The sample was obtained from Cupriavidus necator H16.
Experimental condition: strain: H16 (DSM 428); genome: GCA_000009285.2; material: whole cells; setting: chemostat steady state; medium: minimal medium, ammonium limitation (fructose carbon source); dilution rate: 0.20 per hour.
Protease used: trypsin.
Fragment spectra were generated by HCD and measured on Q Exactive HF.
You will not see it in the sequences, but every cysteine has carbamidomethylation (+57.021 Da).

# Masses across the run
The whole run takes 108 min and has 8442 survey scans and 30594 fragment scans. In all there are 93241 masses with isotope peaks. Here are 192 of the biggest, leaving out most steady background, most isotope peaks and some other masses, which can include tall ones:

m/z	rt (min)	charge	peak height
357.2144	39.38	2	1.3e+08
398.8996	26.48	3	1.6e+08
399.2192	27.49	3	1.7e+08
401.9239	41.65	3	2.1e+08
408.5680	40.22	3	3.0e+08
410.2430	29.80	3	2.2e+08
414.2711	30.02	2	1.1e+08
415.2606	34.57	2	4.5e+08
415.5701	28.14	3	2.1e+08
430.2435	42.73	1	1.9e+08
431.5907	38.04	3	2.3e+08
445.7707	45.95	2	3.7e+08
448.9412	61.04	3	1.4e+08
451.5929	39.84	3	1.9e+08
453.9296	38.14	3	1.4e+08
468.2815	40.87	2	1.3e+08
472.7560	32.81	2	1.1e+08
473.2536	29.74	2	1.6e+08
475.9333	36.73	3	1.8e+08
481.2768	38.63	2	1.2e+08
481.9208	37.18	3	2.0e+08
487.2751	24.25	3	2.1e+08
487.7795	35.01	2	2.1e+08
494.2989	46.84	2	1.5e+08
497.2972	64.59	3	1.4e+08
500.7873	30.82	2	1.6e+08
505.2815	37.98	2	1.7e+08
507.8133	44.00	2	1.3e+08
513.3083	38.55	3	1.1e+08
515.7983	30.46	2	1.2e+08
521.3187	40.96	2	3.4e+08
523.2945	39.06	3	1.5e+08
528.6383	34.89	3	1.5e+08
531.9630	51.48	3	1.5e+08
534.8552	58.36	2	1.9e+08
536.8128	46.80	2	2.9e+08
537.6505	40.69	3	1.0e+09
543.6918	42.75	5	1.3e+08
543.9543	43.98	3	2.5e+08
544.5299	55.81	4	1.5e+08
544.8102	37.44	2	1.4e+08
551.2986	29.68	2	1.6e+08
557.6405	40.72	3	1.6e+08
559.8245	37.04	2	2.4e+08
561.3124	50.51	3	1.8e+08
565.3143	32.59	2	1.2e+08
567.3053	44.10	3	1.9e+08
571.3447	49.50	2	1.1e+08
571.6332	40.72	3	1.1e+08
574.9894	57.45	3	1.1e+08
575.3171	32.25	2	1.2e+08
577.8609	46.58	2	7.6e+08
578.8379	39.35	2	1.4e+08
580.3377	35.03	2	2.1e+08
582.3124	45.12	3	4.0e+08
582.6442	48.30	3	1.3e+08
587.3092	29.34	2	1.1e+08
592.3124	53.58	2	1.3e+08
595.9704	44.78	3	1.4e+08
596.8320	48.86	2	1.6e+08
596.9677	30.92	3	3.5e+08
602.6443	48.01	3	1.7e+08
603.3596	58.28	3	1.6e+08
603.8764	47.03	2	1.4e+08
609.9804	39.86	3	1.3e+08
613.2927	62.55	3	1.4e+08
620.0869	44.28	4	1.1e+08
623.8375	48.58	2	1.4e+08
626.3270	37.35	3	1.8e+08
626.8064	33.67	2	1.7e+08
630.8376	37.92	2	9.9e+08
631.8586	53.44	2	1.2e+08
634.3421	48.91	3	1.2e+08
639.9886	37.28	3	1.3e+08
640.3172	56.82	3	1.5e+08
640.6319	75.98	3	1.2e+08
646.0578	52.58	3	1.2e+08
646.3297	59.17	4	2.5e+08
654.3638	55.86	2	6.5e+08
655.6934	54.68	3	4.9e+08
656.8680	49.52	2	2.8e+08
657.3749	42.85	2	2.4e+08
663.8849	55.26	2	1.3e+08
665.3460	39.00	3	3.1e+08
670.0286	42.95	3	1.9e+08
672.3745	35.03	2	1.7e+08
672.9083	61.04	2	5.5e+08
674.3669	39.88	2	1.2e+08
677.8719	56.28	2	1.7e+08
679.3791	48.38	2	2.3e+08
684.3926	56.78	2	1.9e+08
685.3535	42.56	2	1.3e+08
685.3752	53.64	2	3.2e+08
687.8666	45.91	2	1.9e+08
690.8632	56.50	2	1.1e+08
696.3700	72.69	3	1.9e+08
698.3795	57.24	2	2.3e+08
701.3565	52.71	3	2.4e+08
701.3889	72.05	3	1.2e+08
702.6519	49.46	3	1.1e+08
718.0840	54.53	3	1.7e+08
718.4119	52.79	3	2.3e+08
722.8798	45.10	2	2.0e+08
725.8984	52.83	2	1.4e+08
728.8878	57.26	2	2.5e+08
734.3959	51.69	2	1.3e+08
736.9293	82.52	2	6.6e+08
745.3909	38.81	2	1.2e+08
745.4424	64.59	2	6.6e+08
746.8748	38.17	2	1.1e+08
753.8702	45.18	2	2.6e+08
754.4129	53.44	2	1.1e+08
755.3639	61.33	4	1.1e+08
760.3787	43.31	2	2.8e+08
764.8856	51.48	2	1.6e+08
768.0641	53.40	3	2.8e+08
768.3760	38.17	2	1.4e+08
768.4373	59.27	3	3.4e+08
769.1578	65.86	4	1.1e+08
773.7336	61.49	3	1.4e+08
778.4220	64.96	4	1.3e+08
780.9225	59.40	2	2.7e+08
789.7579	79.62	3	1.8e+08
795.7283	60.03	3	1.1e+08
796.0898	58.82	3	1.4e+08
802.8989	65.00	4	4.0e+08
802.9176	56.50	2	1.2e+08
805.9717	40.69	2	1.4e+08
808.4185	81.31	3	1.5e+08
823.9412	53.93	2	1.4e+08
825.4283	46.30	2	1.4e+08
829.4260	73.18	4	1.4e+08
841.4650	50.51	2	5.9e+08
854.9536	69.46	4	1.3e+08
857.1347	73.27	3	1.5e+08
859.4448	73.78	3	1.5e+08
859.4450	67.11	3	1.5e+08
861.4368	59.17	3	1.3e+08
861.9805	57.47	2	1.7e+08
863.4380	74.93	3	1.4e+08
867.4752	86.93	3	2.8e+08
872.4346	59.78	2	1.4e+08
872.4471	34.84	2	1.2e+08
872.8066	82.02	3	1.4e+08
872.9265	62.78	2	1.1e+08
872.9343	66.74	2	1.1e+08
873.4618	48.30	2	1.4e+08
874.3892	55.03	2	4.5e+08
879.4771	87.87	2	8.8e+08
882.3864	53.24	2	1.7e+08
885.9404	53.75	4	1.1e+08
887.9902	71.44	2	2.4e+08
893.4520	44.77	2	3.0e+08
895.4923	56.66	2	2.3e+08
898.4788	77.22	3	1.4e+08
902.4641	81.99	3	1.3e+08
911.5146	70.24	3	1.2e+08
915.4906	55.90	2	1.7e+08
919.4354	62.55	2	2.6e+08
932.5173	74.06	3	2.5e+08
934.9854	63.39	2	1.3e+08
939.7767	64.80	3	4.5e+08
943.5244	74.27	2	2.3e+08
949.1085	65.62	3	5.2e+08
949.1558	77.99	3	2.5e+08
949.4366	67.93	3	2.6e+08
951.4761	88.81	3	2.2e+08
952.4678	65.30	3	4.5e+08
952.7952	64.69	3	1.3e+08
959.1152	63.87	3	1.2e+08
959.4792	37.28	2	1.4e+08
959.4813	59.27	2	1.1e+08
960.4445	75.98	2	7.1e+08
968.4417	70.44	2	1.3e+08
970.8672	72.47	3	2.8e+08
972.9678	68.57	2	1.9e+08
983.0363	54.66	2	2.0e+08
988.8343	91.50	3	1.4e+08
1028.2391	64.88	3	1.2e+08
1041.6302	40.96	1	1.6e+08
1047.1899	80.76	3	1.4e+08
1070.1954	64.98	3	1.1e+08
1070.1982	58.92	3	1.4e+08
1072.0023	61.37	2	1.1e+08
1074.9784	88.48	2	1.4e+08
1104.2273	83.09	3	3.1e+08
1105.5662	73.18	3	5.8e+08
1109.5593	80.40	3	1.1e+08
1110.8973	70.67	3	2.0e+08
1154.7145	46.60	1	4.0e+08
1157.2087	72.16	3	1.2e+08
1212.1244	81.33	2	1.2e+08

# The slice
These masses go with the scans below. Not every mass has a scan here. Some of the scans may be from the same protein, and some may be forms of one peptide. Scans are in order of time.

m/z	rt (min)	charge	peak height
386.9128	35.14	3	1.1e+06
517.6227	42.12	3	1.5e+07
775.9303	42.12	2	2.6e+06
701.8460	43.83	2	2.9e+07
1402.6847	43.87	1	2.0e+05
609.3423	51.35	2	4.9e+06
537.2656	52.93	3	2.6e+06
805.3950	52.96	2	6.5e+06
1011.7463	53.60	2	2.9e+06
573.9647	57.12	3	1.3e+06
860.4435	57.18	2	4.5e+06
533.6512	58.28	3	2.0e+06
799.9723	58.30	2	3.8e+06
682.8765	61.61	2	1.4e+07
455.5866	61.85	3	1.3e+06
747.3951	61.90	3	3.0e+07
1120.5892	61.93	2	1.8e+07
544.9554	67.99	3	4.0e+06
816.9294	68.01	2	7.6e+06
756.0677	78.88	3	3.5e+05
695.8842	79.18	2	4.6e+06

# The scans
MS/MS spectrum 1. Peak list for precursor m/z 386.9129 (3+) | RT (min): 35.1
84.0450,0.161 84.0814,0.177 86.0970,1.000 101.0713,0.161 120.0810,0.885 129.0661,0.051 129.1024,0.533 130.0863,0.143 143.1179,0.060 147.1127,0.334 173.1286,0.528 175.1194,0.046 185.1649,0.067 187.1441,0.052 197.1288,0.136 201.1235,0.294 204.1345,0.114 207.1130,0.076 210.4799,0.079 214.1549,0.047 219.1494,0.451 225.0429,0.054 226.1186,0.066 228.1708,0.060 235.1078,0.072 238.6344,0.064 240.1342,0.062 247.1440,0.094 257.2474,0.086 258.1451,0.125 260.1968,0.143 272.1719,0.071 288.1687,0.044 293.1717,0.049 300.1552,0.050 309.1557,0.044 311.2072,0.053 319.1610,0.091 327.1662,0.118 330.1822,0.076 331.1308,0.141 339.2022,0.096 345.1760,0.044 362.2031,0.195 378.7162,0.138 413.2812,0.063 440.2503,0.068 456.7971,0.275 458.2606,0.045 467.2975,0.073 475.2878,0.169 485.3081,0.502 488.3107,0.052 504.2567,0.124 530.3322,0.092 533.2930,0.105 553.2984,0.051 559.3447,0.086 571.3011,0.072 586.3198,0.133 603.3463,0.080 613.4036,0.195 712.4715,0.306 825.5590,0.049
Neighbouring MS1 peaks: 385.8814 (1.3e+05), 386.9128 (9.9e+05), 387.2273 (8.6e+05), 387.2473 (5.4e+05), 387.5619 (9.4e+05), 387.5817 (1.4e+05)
Peak assignments: 147.1127 [y1]; 260.1968 [y2]; 485.3081 [y5]; 613.4036 [y6]; 712.4715 [y7]; 825.5590 [y8]; 413.2812 [y8^2]; 456.7971 [y9^2]; 530.3322 [y10^2]; 247.1440 [b2]; 129.1024 [y1-H2O]; 130.0863 [y1-NH3]; 219.1494 [a2]; 101.0713 [GA-CO internal]; 129.0661 [GA internal]; 207.1130 [FS-CO internal]; 226.1186 [PGA internal]; 228.1708 [VK internal]; 235.1078 [FS internal]; 339.2022 [PGAL internal]; 84.0814 [Imm-K-NH3]; 86.0970 [Imm-L/I]; 120.0810 [Imm-F]
Putative peptide: VFSIVKPGALK - 99%
From: Uridylate kinase (pyrH, Q0KA18)
Apparently also in the isolation window: LSGLSVQISQK, 3+, precursor 387.23. Ions: 201.1235 [b2]; 258.1451 [b3]; 362.2031 [y3]; 458.2606 [b5]; 475.2878 [y4]; 603.3463 [y5]

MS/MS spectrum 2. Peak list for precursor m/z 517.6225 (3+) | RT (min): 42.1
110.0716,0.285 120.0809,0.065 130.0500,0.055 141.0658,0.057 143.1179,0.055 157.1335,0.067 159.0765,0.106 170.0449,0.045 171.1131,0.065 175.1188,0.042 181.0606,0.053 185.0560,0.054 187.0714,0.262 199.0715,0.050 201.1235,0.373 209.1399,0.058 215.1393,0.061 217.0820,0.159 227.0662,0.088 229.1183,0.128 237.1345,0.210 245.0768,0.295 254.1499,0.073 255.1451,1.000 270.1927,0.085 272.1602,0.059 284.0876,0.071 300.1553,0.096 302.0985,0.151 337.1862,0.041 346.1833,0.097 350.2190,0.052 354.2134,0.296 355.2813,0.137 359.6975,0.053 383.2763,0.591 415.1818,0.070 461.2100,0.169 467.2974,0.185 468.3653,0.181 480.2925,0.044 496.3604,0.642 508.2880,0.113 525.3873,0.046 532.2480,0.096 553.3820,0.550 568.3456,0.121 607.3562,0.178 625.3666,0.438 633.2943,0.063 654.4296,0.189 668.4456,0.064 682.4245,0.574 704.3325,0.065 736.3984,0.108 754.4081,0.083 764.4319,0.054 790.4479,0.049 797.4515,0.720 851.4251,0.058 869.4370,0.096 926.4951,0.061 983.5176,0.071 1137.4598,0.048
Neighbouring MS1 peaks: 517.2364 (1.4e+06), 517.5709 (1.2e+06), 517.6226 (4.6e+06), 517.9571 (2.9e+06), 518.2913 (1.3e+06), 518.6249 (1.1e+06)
Peak assignments: 255.1451 [y2]; 354.2134 [y3]; 467.2974 [y4]; 568.3456 [y5]; 625.3666 [y6]; 754.4081 [y7]; 869.4370 [y8]; 270.1927 [b2]; 383.2763 [b3]; 496.3604 [b4]; 553.3820 [b5]; 682.4245 [b6]; 797.4515 [b7]; 926.4951 [b8]; 983.5176 [b9]; 237.1345 [y2-H2O]; 607.3562 [y6-H2O]; 736.3984 [y7-H2O]; 851.4251 [y8-H2O]; 355.2813 [a3]; 468.3653 [a4]; 525.3873 [a5]; 654.4296 [a6]; 141.0658 [GT-H2O internal]; 143.1179 [LG-CO internal]; 159.0765 [GT internal]; 171.1131 [LG internal]; 187.0714 [GE internal]; 215.1393 [TL internal]; 217.0820 [ED-CO internal]; 227.0662 [ED-H2O internal]; 245.0768 [ED internal]; 254.1499 [GTL-H2O internal]; 272.1602 [GTL internal]; 284.0876 [GED-H2O internal]; 300.1553 [LGE internal]; 302.0985 [GED internal]; 350.2190 [LVH internal]; 415.1818 [LGED internal]; 110.0716 [Imm-H]
Putative peptide: RIILGEDEGTLVHV - 99%
From: Uridylate kinase (pyrH, Q0KA18)

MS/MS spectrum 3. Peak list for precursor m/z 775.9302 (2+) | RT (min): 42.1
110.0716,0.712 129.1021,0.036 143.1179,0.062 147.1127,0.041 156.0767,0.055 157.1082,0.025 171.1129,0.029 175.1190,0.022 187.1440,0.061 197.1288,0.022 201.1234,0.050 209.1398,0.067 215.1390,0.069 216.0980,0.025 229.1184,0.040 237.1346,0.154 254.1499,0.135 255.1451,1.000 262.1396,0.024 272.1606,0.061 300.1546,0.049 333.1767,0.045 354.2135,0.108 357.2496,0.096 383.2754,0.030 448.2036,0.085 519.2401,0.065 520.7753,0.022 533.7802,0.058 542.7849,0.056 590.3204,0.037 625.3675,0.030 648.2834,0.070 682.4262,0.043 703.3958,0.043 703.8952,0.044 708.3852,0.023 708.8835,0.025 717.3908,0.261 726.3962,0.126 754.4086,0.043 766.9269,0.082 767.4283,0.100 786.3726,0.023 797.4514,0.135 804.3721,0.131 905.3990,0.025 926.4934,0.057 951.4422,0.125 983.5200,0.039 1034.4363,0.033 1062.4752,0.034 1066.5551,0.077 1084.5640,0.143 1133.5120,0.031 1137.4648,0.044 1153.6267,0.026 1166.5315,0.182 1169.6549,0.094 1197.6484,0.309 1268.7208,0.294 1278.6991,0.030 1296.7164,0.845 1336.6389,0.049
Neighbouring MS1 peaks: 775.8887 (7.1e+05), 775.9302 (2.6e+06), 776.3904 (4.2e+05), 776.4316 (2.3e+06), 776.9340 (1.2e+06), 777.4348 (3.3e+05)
The same neutral mass as scan 2, in a different charge state and at about the same time. The peaks in common include that scan's b6, b7, b8, b9, y2, y3, y6 and y7.
Peak assignments: 255.1451 [y2]; 354.2135 [y3]; 625.3675 [y6]; 754.4086 [y7]; 383.2754 [b3]; 682.4262 [b6]; 797.4514 [b7]; 926.4934 [b8]; 983.5200 [b9]; 1084.5640 [b10]; 542.7849 [b10^2]; 1197.6484 [b11]; 1296.7164 [b12]; 717.3908 [b13^2]; 237.1346 [y2-H2O]; 1066.5551 [b10-H2O]; 533.7802 [b10-H2O^2]; 590.3204 [b11-H2O^2]; 1278.6991 [b12-H2O]; 708.3852 [b13-H2O^2]; 708.8835 [b13-NH3^2]; 1169.6549 [a11]; 1268.7208 [a12]; 766.9269 [precursor-H2O^2]; 143.1179 [LG-CO internal]; 171.1129 [LG internal]; 187.1440 [TL-CO internal]; 197.1288 [TL-H2O internal]; 215.1390 [TL internal]; 254.1499 [GTL-H2O internal]; 272.1606 [GTL internal]; 300.1546 [LGE internal]; 110.0716 [Imm-H]; 767.4283 [precursor-H2O^2 M+1]
Putative peptide: RIILGEDEGTLVHV - 99%
From: Uridylate kinase (pyrH, Q0KA18)

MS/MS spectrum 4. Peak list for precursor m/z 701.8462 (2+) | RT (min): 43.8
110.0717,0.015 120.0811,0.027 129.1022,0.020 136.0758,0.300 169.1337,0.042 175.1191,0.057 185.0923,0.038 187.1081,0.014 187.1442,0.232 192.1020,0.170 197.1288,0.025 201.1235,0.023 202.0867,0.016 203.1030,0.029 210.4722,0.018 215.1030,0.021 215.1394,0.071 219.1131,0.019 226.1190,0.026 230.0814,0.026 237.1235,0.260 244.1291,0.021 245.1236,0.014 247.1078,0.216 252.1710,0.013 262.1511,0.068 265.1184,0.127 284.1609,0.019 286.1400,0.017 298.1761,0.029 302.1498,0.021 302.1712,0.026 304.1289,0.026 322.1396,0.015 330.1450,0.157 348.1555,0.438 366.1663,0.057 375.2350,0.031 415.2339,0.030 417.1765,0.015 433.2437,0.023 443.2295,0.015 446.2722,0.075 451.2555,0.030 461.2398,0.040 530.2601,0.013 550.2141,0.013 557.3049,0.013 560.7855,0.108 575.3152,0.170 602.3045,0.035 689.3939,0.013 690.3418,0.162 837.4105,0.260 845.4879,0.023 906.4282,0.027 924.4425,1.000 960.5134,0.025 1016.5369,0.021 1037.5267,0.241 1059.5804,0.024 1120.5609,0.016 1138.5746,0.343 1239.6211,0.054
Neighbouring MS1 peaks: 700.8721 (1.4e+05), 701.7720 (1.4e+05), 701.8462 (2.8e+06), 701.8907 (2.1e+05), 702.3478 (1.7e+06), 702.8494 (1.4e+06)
Peak assignments: 175.1191 [y1]; 262.1511 [y2]; 375.2350 [y3]; 446.2722 [y4]; 575.3152 [y5]; 690.3418 [y6]; 837.4105 [y7]; 924.4425 [y8]; 1037.5267 [y9]; 1138.5746 [y10]; 1239.6211 [y11]; 265.1184 [b2]; 366.1663 [b3]; 245.1236 [y2-NH3]; 557.3049 [y5-H2O]; 906.4282 [y8-H2O]; 1120.5609 [y10-H2O]; 560.7855 [y10-H2O^2]; 247.1078 [b2-H2O]; 348.1555 [b3-H2O]; 461.2398 [b4-H2O]; 237.1235 [a2]; 185.0923 [TT-H2O internal]; 187.1442 [TI-CO internal]; 197.1288 [TI-H2O internal]; 201.1235 [IS internal]; 203.1030 [TT internal]; 215.1394 [TI internal]; 284.1609 [TIS-H2O internal]; 302.1712 [TIS internal]; 120.0811 [Imm-F]; 136.0758 [Imm-Y]
Putative peptide: YTTISFDEAISR - 99%
From: Uridylate kinase (pyrH, Q0KA18)

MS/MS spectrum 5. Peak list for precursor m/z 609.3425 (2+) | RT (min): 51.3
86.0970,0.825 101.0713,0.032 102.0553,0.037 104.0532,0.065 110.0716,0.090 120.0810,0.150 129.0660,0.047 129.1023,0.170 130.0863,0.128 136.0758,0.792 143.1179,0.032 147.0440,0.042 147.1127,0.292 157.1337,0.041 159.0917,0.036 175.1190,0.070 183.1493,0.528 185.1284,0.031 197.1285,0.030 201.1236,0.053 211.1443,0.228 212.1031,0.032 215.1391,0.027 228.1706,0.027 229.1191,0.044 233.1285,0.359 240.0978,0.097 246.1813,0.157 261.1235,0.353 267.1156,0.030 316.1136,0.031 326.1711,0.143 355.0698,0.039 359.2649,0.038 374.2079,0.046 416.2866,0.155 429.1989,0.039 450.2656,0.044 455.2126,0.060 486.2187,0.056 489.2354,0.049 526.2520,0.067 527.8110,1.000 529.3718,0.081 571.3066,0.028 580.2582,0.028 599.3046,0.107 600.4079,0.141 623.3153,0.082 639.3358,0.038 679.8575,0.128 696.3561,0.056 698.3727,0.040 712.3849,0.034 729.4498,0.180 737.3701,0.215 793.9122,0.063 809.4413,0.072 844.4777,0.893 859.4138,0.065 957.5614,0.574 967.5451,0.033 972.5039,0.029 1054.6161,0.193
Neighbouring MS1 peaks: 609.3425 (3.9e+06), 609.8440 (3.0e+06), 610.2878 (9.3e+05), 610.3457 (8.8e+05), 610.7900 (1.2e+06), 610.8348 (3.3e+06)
Peak assignments: 147.1127 [y1]; 246.1813 [y2]; 359.2649 [y3]; 416.2866 [y4]; 529.3718 [y5]; 600.4079 [y6]; 729.4498 [y7]; 844.4777 [y8]; 957.5614 [y9]; 1054.6161 [y10]; 527.8110 [y10^2]; 261.1235 [b2]; 374.2079 [b3]; 489.2354 [b4]; 859.4138 [b8]; 972.5039 [b9]; 129.1023 [y1-H2O]; 130.0863 [y1-NH3]; 228.1706 [y2-H2O]; 233.1285 [a2]; 157.1337 [AL-CO internal]; 183.1493 [PI-CO internal]; 185.1284 [AL internal]; 201.1236 [ID-CO internal]; 211.1443 [PI internal]; 229.1191 [ID internal]; 316.1136 [DEA internal]; 326.1711 [PID internal]; 429.1989 [IDEA internal]; 455.2126 [PIDE internal]; 526.2520 [PIDEA internal]; 639.3358 [PIDEAL internal]; 86.0970 [Imm-L/I]; 102.0553 [Imm-E]; 136.0758 [Imm-Y]
Putative peptide: YPIDEALGLVK - 99%
From: Large ribosomal subunit protein uL1 (rplA, Q0K603)

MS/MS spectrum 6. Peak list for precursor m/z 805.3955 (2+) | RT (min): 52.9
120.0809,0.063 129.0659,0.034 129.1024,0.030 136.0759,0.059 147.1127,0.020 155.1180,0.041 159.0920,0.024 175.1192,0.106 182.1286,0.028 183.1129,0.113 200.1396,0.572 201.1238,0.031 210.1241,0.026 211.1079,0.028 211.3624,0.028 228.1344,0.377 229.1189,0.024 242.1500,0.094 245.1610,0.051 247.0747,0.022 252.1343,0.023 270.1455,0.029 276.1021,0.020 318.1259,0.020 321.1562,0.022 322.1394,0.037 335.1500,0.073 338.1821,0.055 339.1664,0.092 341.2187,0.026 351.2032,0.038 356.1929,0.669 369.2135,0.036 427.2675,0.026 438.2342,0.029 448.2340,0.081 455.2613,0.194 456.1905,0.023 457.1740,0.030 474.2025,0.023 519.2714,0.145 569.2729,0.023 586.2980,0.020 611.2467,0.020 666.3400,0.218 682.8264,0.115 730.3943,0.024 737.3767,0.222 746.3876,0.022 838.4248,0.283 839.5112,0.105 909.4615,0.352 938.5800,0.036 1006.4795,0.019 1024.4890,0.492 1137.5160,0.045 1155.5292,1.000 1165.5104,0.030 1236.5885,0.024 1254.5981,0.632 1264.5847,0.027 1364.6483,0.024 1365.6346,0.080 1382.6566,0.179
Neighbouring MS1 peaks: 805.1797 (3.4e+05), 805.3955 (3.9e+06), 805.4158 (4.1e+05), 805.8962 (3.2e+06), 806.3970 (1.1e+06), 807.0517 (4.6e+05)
Peak assignments: 175.1192 [y1]; 335.1500 [y2]; 448.2340 [y3]; 519.2714 [y4]; 666.3400 [y5]; 737.3767 [y6]; 838.4248 [y7]; 909.4615 [y8]; 1024.4890 [y9]; 1155.5292 [y10]; 1254.5981 [y11]; 1382.6566 [y12]; 228.1344 [b2]; 356.1929 [b3]; 455.2613 [b4]; 586.2980 [b5]; 318.1259 [y2-NH3]; 1006.4795 [y9-H2O]; 1137.5160 [y10-H2O]; 1236.5885 [y11-H2O]; 1364.6483 [y12-H2O]; 1365.6346 [y12-NH3]; 682.8264 [y12-H2O^2]; 210.1241 [b2-H2O]; 211.1079 [b2-NH3]; 338.1821 [b3-H2O]; 339.1664 [b3-NH3]; 438.2342 [b4-NH3]; 569.2729 [b5-NH3]; 200.1396 [a2]; 427.2675 [a4]; 242.1500 [LQ internal]; 247.0747 [MD internal]; 341.2187 [LQV internal]; 474.2025 [QVMD internal]; 120.0809 [Imm-F]
Putative peptide: NLQVMDATAFALCR - 99%
From: Uridylate kinase (pyrH, Q0KA18)

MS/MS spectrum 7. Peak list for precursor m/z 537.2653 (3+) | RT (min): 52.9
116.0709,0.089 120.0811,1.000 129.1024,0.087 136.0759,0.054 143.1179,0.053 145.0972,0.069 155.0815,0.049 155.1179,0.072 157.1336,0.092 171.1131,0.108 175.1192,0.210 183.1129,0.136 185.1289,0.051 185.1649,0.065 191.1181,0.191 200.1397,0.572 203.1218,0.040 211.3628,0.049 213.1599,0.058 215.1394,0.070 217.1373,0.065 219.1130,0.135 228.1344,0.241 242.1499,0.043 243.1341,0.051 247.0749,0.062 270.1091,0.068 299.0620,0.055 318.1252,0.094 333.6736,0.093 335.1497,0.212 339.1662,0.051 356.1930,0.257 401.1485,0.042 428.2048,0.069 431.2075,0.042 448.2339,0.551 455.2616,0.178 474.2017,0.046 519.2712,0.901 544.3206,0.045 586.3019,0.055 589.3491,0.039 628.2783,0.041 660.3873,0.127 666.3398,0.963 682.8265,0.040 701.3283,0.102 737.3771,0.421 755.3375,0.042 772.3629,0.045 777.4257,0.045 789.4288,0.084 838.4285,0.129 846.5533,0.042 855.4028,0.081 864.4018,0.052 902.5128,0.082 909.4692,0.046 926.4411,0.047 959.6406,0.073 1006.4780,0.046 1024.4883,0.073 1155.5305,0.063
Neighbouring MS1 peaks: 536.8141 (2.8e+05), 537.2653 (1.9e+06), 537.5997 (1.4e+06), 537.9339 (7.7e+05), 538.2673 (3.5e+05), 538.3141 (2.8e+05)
Same neutral mass as scan 6, in a different charge state and at about the same time. The peaks in common include that scan's y3, y4, y5, y6, y7, y8, y9 and y10.
Peak assignments: 175.1192 [y1]; 335.1497 [y2]; 448.2339 [y3]; 519.2712 [y4]; 666.3398 [y5]; 333.6736 [y5^2]; 737.3771 [y6]; 838.4285 [y7]; 909.4692 [y8]; 1024.4883 [y9]; 1155.5305 [y10]; 228.1344 [b2]; 356.1930 [b3]; 455.2616 [b4]; 586.3019 [b5]; 701.3283 [b6]; 772.3629 [b7]; 318.1252 [y2-NH3]; 431.2075 [y3-NH3]; 1006.4780 [y9-H2O]; 682.8265 [y12-H2O^2]; 339.1662 [b3-NH3]; 755.3375 [b7-NH3]; 855.4028 [b8-H2O]; 926.4411 [b9-H2O]; 200.1397 [a2]; 157.1336 [AL-CO internal]; 185.1289 [AL internal]; 191.1181 [AF-CO internal]; 219.1130 [AF internal]; 242.1499 [LQ internal]; 247.0749 [MD internal]; 474.2017 [QVMD internal]; 120.0811 [Imm-F]
Putative peptide: NLQVMDATAFALCR - 99%
From: Uridylate kinase (pyrH, Q0KA18)

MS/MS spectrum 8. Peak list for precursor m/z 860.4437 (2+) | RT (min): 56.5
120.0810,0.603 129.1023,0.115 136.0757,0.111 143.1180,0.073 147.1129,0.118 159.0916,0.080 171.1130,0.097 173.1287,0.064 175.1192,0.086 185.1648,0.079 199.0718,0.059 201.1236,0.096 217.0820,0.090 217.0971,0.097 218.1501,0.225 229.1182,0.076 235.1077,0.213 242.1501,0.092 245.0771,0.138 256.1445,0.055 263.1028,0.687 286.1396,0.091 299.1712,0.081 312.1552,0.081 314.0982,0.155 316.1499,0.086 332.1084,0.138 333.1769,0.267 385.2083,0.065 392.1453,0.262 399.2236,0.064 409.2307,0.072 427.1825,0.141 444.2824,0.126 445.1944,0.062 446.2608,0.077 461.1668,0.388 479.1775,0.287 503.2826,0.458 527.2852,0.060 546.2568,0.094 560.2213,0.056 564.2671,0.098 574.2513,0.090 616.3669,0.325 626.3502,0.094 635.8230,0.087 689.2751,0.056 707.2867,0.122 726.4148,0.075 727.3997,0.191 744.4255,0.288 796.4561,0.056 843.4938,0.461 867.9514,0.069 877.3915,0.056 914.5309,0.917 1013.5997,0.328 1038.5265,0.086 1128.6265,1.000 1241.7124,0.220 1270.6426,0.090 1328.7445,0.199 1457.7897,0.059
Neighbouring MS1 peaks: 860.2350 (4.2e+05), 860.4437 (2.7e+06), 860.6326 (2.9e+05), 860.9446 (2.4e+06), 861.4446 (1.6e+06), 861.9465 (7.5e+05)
Peak assignments: 147.1129 [y1]; 218.1501 [y2]; 333.1769 [y3]; 446.2608 [y4]; 503.2826 [y5]; 616.3669 [y6]; 744.4255 [y7]; 843.4938 [y8]; 914.5309 [y9]; 1013.5997 [y10]; 1128.6265 [y11]; 1241.7124 [y12]; 1328.7445 [y13]; 1457.7897 [y14]; 263.1028 [b2]; 392.1453 [b3]; 479.1775 [b4]; 707.2867 [b6]; 877.3915 [b8]; 129.1023 [y1-H2O]; 201.1236 [y2-NH3]; 316.1499 [y3-NH3]; 726.4148 [y7-H2O]; 727.3997 [y7-NH3]; 461.1668 [b4-H2O]; 574.2513 [b5-H2O]; 689.2751 [b6-H2O]; 235.1077 [a2]; 143.1180 [VA-CO internal]; 171.1130 [VA internal]; 199.0718 [ES-H2O internal]; 217.0820 [ES internal]; 229.1182 [ID internal]; 242.1501 [QL internal]; 245.0771 [DE internal]; 286.1396 [DVA internal]; 299.1712 [AVQ internal]; 314.0982 [DES-H2O internal]; 332.1084 [DES internal]; 385.2083 [DVAV internal]; 399.2236 [IDVA internal]; 445.1944 [DESI internal]; 120.0810 [Imm-F]
Putative peptide: FDESIDVAVQLGIDAK - 99%
From: Large ribosomal subunit protein uL1 (rplA, Q0K603)

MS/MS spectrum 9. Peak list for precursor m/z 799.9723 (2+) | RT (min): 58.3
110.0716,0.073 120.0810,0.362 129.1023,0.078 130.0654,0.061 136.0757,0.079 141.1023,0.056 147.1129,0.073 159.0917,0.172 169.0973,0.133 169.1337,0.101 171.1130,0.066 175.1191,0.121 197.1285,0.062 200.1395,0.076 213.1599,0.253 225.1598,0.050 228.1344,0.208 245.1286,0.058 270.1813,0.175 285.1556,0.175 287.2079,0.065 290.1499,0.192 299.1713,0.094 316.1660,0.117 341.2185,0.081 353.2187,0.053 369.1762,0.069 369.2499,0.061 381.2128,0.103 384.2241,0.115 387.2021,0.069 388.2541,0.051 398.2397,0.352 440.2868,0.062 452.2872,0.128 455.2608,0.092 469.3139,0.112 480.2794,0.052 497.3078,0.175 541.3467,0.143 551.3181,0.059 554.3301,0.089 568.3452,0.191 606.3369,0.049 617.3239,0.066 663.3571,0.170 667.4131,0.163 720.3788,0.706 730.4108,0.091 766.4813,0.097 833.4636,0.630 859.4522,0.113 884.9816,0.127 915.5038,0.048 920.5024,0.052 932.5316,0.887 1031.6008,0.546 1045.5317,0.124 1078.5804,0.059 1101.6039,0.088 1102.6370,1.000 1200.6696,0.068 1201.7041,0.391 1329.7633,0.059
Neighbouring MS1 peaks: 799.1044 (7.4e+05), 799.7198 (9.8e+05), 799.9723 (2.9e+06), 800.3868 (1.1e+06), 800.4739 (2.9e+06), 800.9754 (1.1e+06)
Peak assignments: 175.1191 [y1]; 606.3369 [y5]; 663.3571 [y6]; 720.3788 [y7]; 833.4636 [y8]; 932.5316 [y9]; 1031.6008 [y10]; 1102.6370 [y11]; 1201.7041 [y12]; 1329.7633 [y13]; 171.1130 [b2]; 270.1813 [b3]; 398.2397 [b4]; 497.3078 [b5]; 568.3452 [b6]; 667.4131 [b7]; 766.4813 [b8]; 915.5038 [y9-NH3]; 381.2128 [b4-NH3]; 480.2794 [b5-NH3]; 551.3181 [b6-NH3]; 469.3139 [a5]; 200.1395 [VQ-CO internal]; 213.1599 [VI internal]; 228.1344 [VQ internal]; 285.1556 [GVQ internal]; 299.1713 [QVA internal]; 369.2499 [VAVV internal]; 384.2241 [GVQV internal]; 120.0810 [Imm-F]
Putative peptide: LGVQVAVVIGGGNIFR - 99%
From: Uridylate kinase (pyrH, Q0KA18)

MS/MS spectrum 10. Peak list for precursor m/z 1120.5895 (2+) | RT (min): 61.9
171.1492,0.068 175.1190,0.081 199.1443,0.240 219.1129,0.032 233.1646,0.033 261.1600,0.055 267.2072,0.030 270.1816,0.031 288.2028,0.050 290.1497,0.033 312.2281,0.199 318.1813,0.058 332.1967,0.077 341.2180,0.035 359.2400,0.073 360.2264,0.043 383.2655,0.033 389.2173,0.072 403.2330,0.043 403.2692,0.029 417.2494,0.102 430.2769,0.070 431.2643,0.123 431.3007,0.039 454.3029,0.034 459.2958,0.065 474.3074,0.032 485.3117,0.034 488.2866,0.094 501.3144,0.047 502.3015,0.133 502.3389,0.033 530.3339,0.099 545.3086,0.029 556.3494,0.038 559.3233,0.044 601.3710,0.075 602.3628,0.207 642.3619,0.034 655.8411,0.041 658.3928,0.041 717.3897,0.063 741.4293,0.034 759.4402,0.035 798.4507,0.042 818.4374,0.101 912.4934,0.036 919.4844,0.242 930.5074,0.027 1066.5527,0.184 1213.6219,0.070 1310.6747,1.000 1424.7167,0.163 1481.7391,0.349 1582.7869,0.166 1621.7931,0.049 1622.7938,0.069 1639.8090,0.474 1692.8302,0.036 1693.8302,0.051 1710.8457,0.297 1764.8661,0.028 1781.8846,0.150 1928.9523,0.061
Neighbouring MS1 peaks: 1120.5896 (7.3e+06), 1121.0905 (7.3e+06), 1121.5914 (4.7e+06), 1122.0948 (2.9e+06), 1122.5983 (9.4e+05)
Peak assignments: 175.1190 [y1]; 288.2028 [y2]; 359.2400 [y3]; 430.2769 [y4]; 501.3144 [y5]; 602.3628 [y6]; 717.3897 [y7]; 818.4374 [y8]; 919.4844 [y9]; 1066.5527 [y10]; 1213.6219 [y11]; 1310.6747 [y12]; 655.8411 [y12^2]; 1424.7167 [y13]; 1481.7391 [y14]; 1582.7869 [y15]; 1639.8090 [y16]; 1710.8457 [y17]; 1781.8846 [y18]; 1928.9523 [y19]; 199.1443 [b2]; 312.2281 [b3]; 459.2958 [b4]; 530.3339 [b5]; 601.3710 [b6]; 658.3928 [b7]; 759.4402 [b8]; 930.5074 [b10]; 1622.7938 [y16-NH3]; 1692.8302 [y17-H2O]; 1693.8302 [y17-NH3]; 1764.8661 [y18-NH3]; 741.4293 [b8-H2O]; 798.4507 [b9-H2O]; 912.4934 [b10-H2O]; 1621.7931 [b16-NH3]; 171.1492 [a2]; 431.3007 [a4]; 502.3389 [a5]; 219.1129 [FA internal]; 233.1646 [IF-CO internal]; 261.1600 [IF internal]; 290.1497 [FAA internal]; 332.1967 [IFA internal]; 360.2264 [VIF internal]; 403.2330 [IFAA internal]; 431.2643 [VIFA internal]
Putative peptide: VVIFAAGTGNPFFTTDTAAALR - 99%
From: Uridylate kinase (pyrH, Q0KA18)

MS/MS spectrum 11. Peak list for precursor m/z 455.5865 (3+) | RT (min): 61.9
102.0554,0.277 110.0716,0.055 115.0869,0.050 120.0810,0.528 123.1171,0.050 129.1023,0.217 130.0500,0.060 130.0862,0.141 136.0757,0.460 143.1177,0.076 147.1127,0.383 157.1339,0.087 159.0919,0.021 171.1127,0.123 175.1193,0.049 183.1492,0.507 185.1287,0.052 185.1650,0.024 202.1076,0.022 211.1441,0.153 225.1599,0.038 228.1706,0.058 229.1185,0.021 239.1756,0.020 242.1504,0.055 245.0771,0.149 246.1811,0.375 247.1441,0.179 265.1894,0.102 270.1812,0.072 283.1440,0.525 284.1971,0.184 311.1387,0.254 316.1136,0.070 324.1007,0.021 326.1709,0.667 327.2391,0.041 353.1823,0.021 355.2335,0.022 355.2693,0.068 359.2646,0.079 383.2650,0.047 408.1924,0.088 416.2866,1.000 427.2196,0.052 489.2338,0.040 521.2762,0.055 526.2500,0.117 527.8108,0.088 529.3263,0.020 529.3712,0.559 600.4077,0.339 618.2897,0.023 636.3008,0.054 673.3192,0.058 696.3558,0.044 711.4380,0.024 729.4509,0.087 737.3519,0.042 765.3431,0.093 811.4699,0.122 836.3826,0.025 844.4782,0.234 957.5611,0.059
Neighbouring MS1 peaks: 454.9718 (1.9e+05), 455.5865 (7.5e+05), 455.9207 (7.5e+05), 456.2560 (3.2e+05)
Compared with scan 5, the neutral mass is about 147.07 Da heavier. The peaks in common include that scan's y3, y4, y5, y6, y7, y8, y9 and y10^2. Moved by the same mass: that scan's b2 to 408.1924 (b3 here), b3 to 521.2762 (b4 here), b4 to 636.3008 (b5 here).
Peak assignments: 147.1127 [y1]; 246.1811 [y2]; 359.2646 [y3]; 416.2866 [y4]; 529.3712 [y5]; 265.1894 [y5^2]; 600.4077 [y6]; 729.4509 [y7]; 844.4782 [y8]; 957.5611 [y9]; 527.8108 [y10^2]; 311.1387 [b2]; 408.1924 [b3]; 521.2762 [b4]; 636.3008 [b5]; 765.3431 [b6]; 836.3826 [b7]; 129.1023 [y1-H2O]; 130.0862 [y1-NH3]; 228.1706 [y2-H2O]; 711.4380 [y7-H2O]; 618.2897 [b5-H2O]; 283.1440 [a2]; 737.3519 [a6]; 143.1177 [LG-CO internal]; 157.1339 [AL-CO internal]; 171.1127 [LG internal]; 183.1492 [PI-CO internal]; 185.1287 [AL internal]; 211.1441 [PI internal]; 229.1185 [ID internal]; 242.1504 [ALG internal]; 245.0771 [DE internal]; 270.1812 [GLV internal]; 284.1971 [LGL internal]; 316.1136 [DEA internal]; 326.1709 [PID internal]; 355.2335 [ALGL internal]; 383.2650 [LGLV internal]; 489.2338 [YPID internal]; 526.2500 [PIDEA internal]; 102.0554 [Imm-E]; 120.0810 [Imm-F]; 136.0757 [Imm-Y]
Putative peptide: FYPIDEALGLVK - 99%
From: Large ribosomal subunit protein uL1 (rplA, Q0K603)

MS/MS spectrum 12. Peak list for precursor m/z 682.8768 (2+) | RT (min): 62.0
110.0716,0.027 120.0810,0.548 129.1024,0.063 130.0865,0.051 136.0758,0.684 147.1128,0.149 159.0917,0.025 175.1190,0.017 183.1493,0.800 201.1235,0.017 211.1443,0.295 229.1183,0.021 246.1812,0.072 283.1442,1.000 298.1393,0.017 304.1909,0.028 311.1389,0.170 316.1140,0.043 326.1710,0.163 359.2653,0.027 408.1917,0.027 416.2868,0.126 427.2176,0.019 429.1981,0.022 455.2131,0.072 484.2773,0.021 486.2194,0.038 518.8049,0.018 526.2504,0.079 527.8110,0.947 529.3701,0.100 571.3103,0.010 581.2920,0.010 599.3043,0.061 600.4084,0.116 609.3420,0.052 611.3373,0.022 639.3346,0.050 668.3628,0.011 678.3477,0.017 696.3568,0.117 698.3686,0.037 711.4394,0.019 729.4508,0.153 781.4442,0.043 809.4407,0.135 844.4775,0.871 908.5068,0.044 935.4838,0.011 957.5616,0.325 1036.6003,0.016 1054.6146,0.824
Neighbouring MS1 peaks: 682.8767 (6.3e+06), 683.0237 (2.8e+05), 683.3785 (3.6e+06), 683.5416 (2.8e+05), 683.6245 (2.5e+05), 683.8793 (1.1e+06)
Same neutral mass as scan 11, in a different charge state and at about the same time. Shared peaks include scan 11's y3, y4, y5, y6, y7, y8, y9 and y10^2.
Peak assignments: 147.1128 [y1]; 246.1812 [y2]; 359.2653 [y3]; 416.2868 [y4]; 529.3701 [y5]; 600.4084 [y6]; 729.4508 [y7]; 844.4775 [y8]; 957.5616 [y9]; 1054.6146 [y10]; 527.8110 [y10^2]; 609.3420 [y11^2]; 311.1389 [b2]; 408.1917 [b3]; 129.1024 [y1-H2O]; 130.0865 [y1-NH3]; 711.4394 [y7-H2O]; 1036.6003 [y10-H2O]; 518.8049 [y10-H2O^2]; 283.1442 [a2]; 183.1493 [PI-CO internal]; 201.1235 [ID-CO internal]; 211.1443 [PI internal]; 229.1183 [ID internal]; 316.1140 [DEA internal]; 326.1710 [PID internal]; 429.1981 [IDEA internal]; 455.2131 [PIDE internal]; 526.2504 [PIDEA internal]; 639.3346 [PIDEAL internal]; 120.0810 [Imm-F]; 136.0758 [Imm-Y]
Putative peptide: FYPIDEALGLVK - 99%
From: Large ribosomal subunit protein uL1 (rplA, Q0K603)

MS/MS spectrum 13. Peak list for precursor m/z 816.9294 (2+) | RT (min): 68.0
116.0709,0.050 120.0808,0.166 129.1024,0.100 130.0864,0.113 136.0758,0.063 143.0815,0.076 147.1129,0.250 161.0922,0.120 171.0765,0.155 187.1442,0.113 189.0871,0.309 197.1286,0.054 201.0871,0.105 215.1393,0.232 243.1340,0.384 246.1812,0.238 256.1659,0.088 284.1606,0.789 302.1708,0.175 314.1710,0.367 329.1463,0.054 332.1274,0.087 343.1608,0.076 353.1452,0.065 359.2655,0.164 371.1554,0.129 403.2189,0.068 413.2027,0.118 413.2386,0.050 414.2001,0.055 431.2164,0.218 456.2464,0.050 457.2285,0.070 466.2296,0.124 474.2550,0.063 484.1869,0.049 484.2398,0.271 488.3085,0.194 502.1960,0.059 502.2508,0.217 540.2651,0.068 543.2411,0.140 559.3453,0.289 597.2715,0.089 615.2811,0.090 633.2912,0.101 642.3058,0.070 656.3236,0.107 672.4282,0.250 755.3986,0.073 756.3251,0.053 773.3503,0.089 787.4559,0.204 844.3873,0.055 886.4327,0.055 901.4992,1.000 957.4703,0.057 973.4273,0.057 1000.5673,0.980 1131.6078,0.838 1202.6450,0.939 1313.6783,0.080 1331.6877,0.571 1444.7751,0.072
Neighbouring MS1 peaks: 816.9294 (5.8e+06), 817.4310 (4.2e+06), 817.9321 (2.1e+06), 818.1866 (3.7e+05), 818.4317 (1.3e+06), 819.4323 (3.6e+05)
Peak assignments: 147.1129 [y1]; 246.1812 [y2]; 359.2655 [y3]; 488.3085 [y4]; 559.3453 [y5]; 672.4282 [y6]; 787.4559 [y7]; 901.4992 [y8]; 1000.5673 [y9]; 1131.6078 [y10]; 1202.6450 [y11]; 1331.6877 [y12]; 1444.7751 [y13]; 189.0871 [b2]; 302.1708 [b3]; 431.2164 [b4]; 502.2508 [b5]; 633.2912 [b6]; 129.1024 [y1-H2O]; 130.0864 [y1-NH3]; 1313.6783 [y12-H2O]; 171.0765 [b2-H2O]; 284.1606 [b3-H2O]; 413.2027 [b4-H2O]; 484.2398 [b5-H2O]; 615.2811 [b6-H2O]; 161.0922 [a2]; 403.2189 [a4]; 474.2550 [a5]; 187.1442 [TI-CO internal]; 197.1286 [TI-H2O internal]; 201.0871 [EA internal]; 215.1393 [TI internal]; 243.1340 [IE internal]; 314.1710 [IEA internal]; 329.1463 [VND internal]; 332.1274 [EAM internal]; 343.1608 [NDI internal]; 413.2386 [AEIV internal]; 414.2001 [NDIA internal]
Putative peptide: STIEAMVNDIAEIVK - 99%
From: Uridylate kinase (pyrH, Q0KA18)

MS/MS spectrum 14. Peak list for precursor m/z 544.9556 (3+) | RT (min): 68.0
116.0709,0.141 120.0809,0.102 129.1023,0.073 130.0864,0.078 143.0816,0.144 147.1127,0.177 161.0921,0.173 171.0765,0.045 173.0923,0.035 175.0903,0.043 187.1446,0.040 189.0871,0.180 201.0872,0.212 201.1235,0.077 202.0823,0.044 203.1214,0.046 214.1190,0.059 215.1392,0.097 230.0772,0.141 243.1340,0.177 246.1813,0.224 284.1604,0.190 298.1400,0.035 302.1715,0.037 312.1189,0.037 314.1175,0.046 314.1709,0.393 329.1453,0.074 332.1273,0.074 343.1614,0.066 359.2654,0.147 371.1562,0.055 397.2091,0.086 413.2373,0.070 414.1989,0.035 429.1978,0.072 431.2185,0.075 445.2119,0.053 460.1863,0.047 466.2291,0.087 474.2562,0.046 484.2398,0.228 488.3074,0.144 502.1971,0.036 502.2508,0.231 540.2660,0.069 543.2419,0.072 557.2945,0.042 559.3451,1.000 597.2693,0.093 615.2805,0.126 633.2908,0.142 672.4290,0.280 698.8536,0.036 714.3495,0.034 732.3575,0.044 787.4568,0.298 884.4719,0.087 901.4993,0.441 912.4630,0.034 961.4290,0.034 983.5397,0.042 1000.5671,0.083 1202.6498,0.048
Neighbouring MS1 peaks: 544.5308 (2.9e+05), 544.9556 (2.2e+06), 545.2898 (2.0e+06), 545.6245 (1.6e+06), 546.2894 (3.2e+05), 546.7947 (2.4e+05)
The same neutral mass as scan 13, in a different charge state and at about the same time. The peaks in common include scan 13's y3, y4, y5, y6, y7, y8, y9 and y11.
Peak assignments: 147.1127 [y1]; 246.1813 [y2]; 359.2654 [y3]; 488.3074 [y4]; 559.3451 [y5]; 672.4290 [y6]; 787.4568 [y7]; 901.4993 [y8]; 1000.5671 [y9]; 1202.6498 [y11]; 189.0871 [b2]; 302.1715 [b3]; 431.2185 [b4]; 502.2508 [b5]; 633.2908 [b6]; 732.3575 [b7]; 961.4290 [b9]; 129.1023 [y1-H2O]; 130.0864 [y1-NH3]; 884.4719 [y8-NH3]; 983.5397 [y9-NH3]; 171.0765 [b2-H2O]; 284.1604 [b3-H2O]; 484.2398 [b5-H2O]; 615.2805 [b6-H2O]; 714.3495 [b7-H2O]; 161.0921 [a2]; 474.2562 [a5]; 173.0923 [EA-CO internal]; 187.1446 [TI-CO internal]; 201.0872 [EA internal]; 202.0823 [ND-CO internal]; 214.1190 [VN internal]; 215.1392 [TI internal]; 230.0772 [ND internal]; 243.1340 [IE internal]; 314.1175 [EAM-H2O internal]; 314.1709 [IEA internal]; 329.1453 [VND internal]; 332.1273 [EAM internal]; 343.1614 [NDI internal]; 413.2373 [AEIV internal]; 414.1989 [NDIA internal]; 429.1978 [DIAE internal]; 445.2119 [IEAM internal]; 460.1863 [MVND internal]
Putative peptide: STIEAMVNDIAEIVK - 99%
From: Uridylate kinase (pyrH, Q0KA18)

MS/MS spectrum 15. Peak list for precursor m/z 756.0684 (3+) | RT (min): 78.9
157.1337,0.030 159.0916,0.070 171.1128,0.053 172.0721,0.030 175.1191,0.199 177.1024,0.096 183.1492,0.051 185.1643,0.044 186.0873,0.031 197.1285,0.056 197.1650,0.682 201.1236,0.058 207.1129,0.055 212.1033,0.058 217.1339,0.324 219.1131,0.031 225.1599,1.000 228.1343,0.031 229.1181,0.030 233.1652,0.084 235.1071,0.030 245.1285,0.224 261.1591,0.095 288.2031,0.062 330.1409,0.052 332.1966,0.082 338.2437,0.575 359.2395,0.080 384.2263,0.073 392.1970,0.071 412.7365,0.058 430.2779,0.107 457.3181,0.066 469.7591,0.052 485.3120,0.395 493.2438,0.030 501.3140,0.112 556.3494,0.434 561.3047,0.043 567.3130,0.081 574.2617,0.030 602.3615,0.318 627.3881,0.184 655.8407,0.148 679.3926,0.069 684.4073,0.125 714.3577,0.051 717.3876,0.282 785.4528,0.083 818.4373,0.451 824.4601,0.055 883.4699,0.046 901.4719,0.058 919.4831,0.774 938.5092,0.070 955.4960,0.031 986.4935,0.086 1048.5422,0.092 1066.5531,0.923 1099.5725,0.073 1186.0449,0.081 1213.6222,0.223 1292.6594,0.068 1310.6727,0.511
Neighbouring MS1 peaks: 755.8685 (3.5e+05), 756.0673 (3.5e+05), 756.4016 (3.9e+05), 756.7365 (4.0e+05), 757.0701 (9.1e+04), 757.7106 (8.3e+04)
Against scan 10, the neutral mass is about 26.02 Da heavier. Shared peaks include scan 10's y6, y7, y8, y9, y10, y11, y12 and y12^2. Moved by the same mass: that scan's b2 to 225.1599, b3 to 338.2437, b4 to 485.3120, b5 to 556.3494, b6 to 627.3881.
Peak assignments: 175.1191 [y1]; 288.2031 [y2]; 359.2395 [y3]; 430.2779 [y4]; 501.3140 [y5]; 602.3615 [y6]; 717.3876 [y7]; 818.4373 [y8]; 919.4831 [y9]; 1066.5531 [y10]; 1213.6222 [y11]; 1310.6727 [y12]; 655.8407 [y12^2]; 225.1599 [b2]; 338.2437 [b3]; 485.3120 [b4]; 556.3494 [b5]; 627.3881 [b6]; 684.4073 [b7]; 785.4528 [b8]; 901.4719 [y9-H2O]; 1048.5422 [y10-H2O]; 1292.6594 [y12-H2O]; 824.4601 [b9-H2O]; 938.5092 [b10-H2O]; 197.1650 [a2]; 457.3181 [a4]; 172.0721 [GN internal]; 212.1033 [NP internal]; 217.1339 [PF-CO internal]; 219.1131 [FA internal]; 233.1652 [IF-CO internal]; 245.1285 [PF internal]; 261.1591 [IF internal]; 330.1409 [GTGN internal]; 332.1966 [IFA internal]; 392.1970 [PFF internal]; 493.2438 [PFFT internal]
Putative peptide: [+26.0157]-VVIFAAGTGNPFFTTDTAAALR - 90%
From: Uridylate kinase (pyrH, Q0KA18)

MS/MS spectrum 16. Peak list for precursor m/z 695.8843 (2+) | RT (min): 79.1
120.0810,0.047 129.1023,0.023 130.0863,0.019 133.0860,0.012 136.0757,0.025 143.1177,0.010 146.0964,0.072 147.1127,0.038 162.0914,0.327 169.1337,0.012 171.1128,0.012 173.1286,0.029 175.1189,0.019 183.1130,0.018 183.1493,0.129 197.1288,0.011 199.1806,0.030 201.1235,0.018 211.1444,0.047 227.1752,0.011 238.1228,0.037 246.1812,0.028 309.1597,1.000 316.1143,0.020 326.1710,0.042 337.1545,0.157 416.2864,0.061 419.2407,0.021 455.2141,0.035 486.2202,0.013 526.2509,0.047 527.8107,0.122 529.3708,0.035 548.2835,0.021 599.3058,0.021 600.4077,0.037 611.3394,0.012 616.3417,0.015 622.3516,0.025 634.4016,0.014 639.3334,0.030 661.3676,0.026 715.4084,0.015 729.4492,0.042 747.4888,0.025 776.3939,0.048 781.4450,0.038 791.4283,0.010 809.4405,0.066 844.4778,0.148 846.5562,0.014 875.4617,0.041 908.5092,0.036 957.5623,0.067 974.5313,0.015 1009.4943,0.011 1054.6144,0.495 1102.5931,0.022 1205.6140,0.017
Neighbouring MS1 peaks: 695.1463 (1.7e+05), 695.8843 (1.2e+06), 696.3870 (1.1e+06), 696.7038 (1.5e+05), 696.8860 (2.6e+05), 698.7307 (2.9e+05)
Against scan 12, the neutral mass is about 26.02 Da heavier. The peaks in common include that scan's y4, y5, y6, y7, y8, y9, y10 and y10^2. Moved by the same mass: that scan's b2 to 337.1545.
Peak assignments: 147.1127 [y1]; 246.1812 [y2]; 416.2864 [y4]; 529.3708 [y5]; 600.4077 [y6]; 729.4492 [y7]; 844.4778 [y8]; 957.5623 [y9]; 1054.6144 [y10]; 527.8107 [y10^2]; 337.1545 [b2]; 129.1023 [y1-H2O]; 130.0863 [y1-NH3]; 146.0964 [a1]; 309.1597 [a2]; 143.1177 [LG-CO internal]; 171.1128 [LG internal]; 183.1493 [PI-CO internal]; 211.1444 [PI internal]; 316.1143 [DEA internal]; 326.1710 [PID internal]; 455.2141 [PIDE internal]; 526.2509 [PIDEA internal]; 639.3334 [PIDEAL internal]; 120.0810 [Imm-F]; 136.0757 [Imm-Y]
Putative peptide: [+26.0157]-FYPIDEALGLVK - 55% or other - 45%
From: Large ribosomal subunit protein uL1 (rplA, Q0K603), if the peptide is right

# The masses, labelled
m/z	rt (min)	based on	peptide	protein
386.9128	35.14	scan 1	VFSIVKPGALK	pyrH
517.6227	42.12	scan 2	RIILGEDEGTLVHV	pyrH
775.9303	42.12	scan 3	RIILGEDEGTLVHV	pyrH
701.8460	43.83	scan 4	YTTISFDEAISR	pyrH
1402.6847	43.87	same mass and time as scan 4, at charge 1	YTTISFDEAISR	pyrH
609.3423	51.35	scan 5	YPIDEALGLVK	rplA
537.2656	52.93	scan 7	NLQVMDATAFALCR	pyrH
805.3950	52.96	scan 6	NLQVMDATAFALCR	pyrH
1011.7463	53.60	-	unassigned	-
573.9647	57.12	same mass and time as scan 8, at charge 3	FDESIDVAVQLGIDAK	rplA
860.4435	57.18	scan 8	FDESIDVAVQLGIDAK	rplA
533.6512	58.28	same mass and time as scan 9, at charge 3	LGVQVAVVIGGGNIFR	pyrH
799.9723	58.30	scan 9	LGVQVAVVIGGGNIFR	pyrH
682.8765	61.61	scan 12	FYPIDEALGLVK	rplA
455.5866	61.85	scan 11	FYPIDEALGLVK	rplA
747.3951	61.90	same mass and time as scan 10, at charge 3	VVIFAAGTGNPFFTTDTAAALR	pyrH
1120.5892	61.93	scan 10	VVIFAAGTGNPFFTTDTAAALR	pyrH
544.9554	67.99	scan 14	STIEAMVNDIAEIVK	pyrH
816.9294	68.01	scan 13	STIEAMVNDIAEIVK	pyrH
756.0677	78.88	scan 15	[+26.0157]-VVIFAAGTGNPFFTTDTAAALR	pyrH
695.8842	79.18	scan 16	[+26.0157]-FYPIDEALGLVK (uncertain)	rplA, if the peptide is right

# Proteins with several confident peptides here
- Scans 1, 2, 3, 4, 6, 7, 9, 10, 13, 14 and 15: 7 peptides of Uridylate kinase (pyrH, Q0KA18). These scans cover residues 27-57, 126-147, 179-204 and 212-236 of its 236 residues.
- Scans 5, 8, 11 and 12: 3 peptides of Large ribosomal subunit protein uL1 (rplA, Q0K603). These scans cover residues 20-31 and 38-53 of its 231 residues. Scan 16 may belong here too.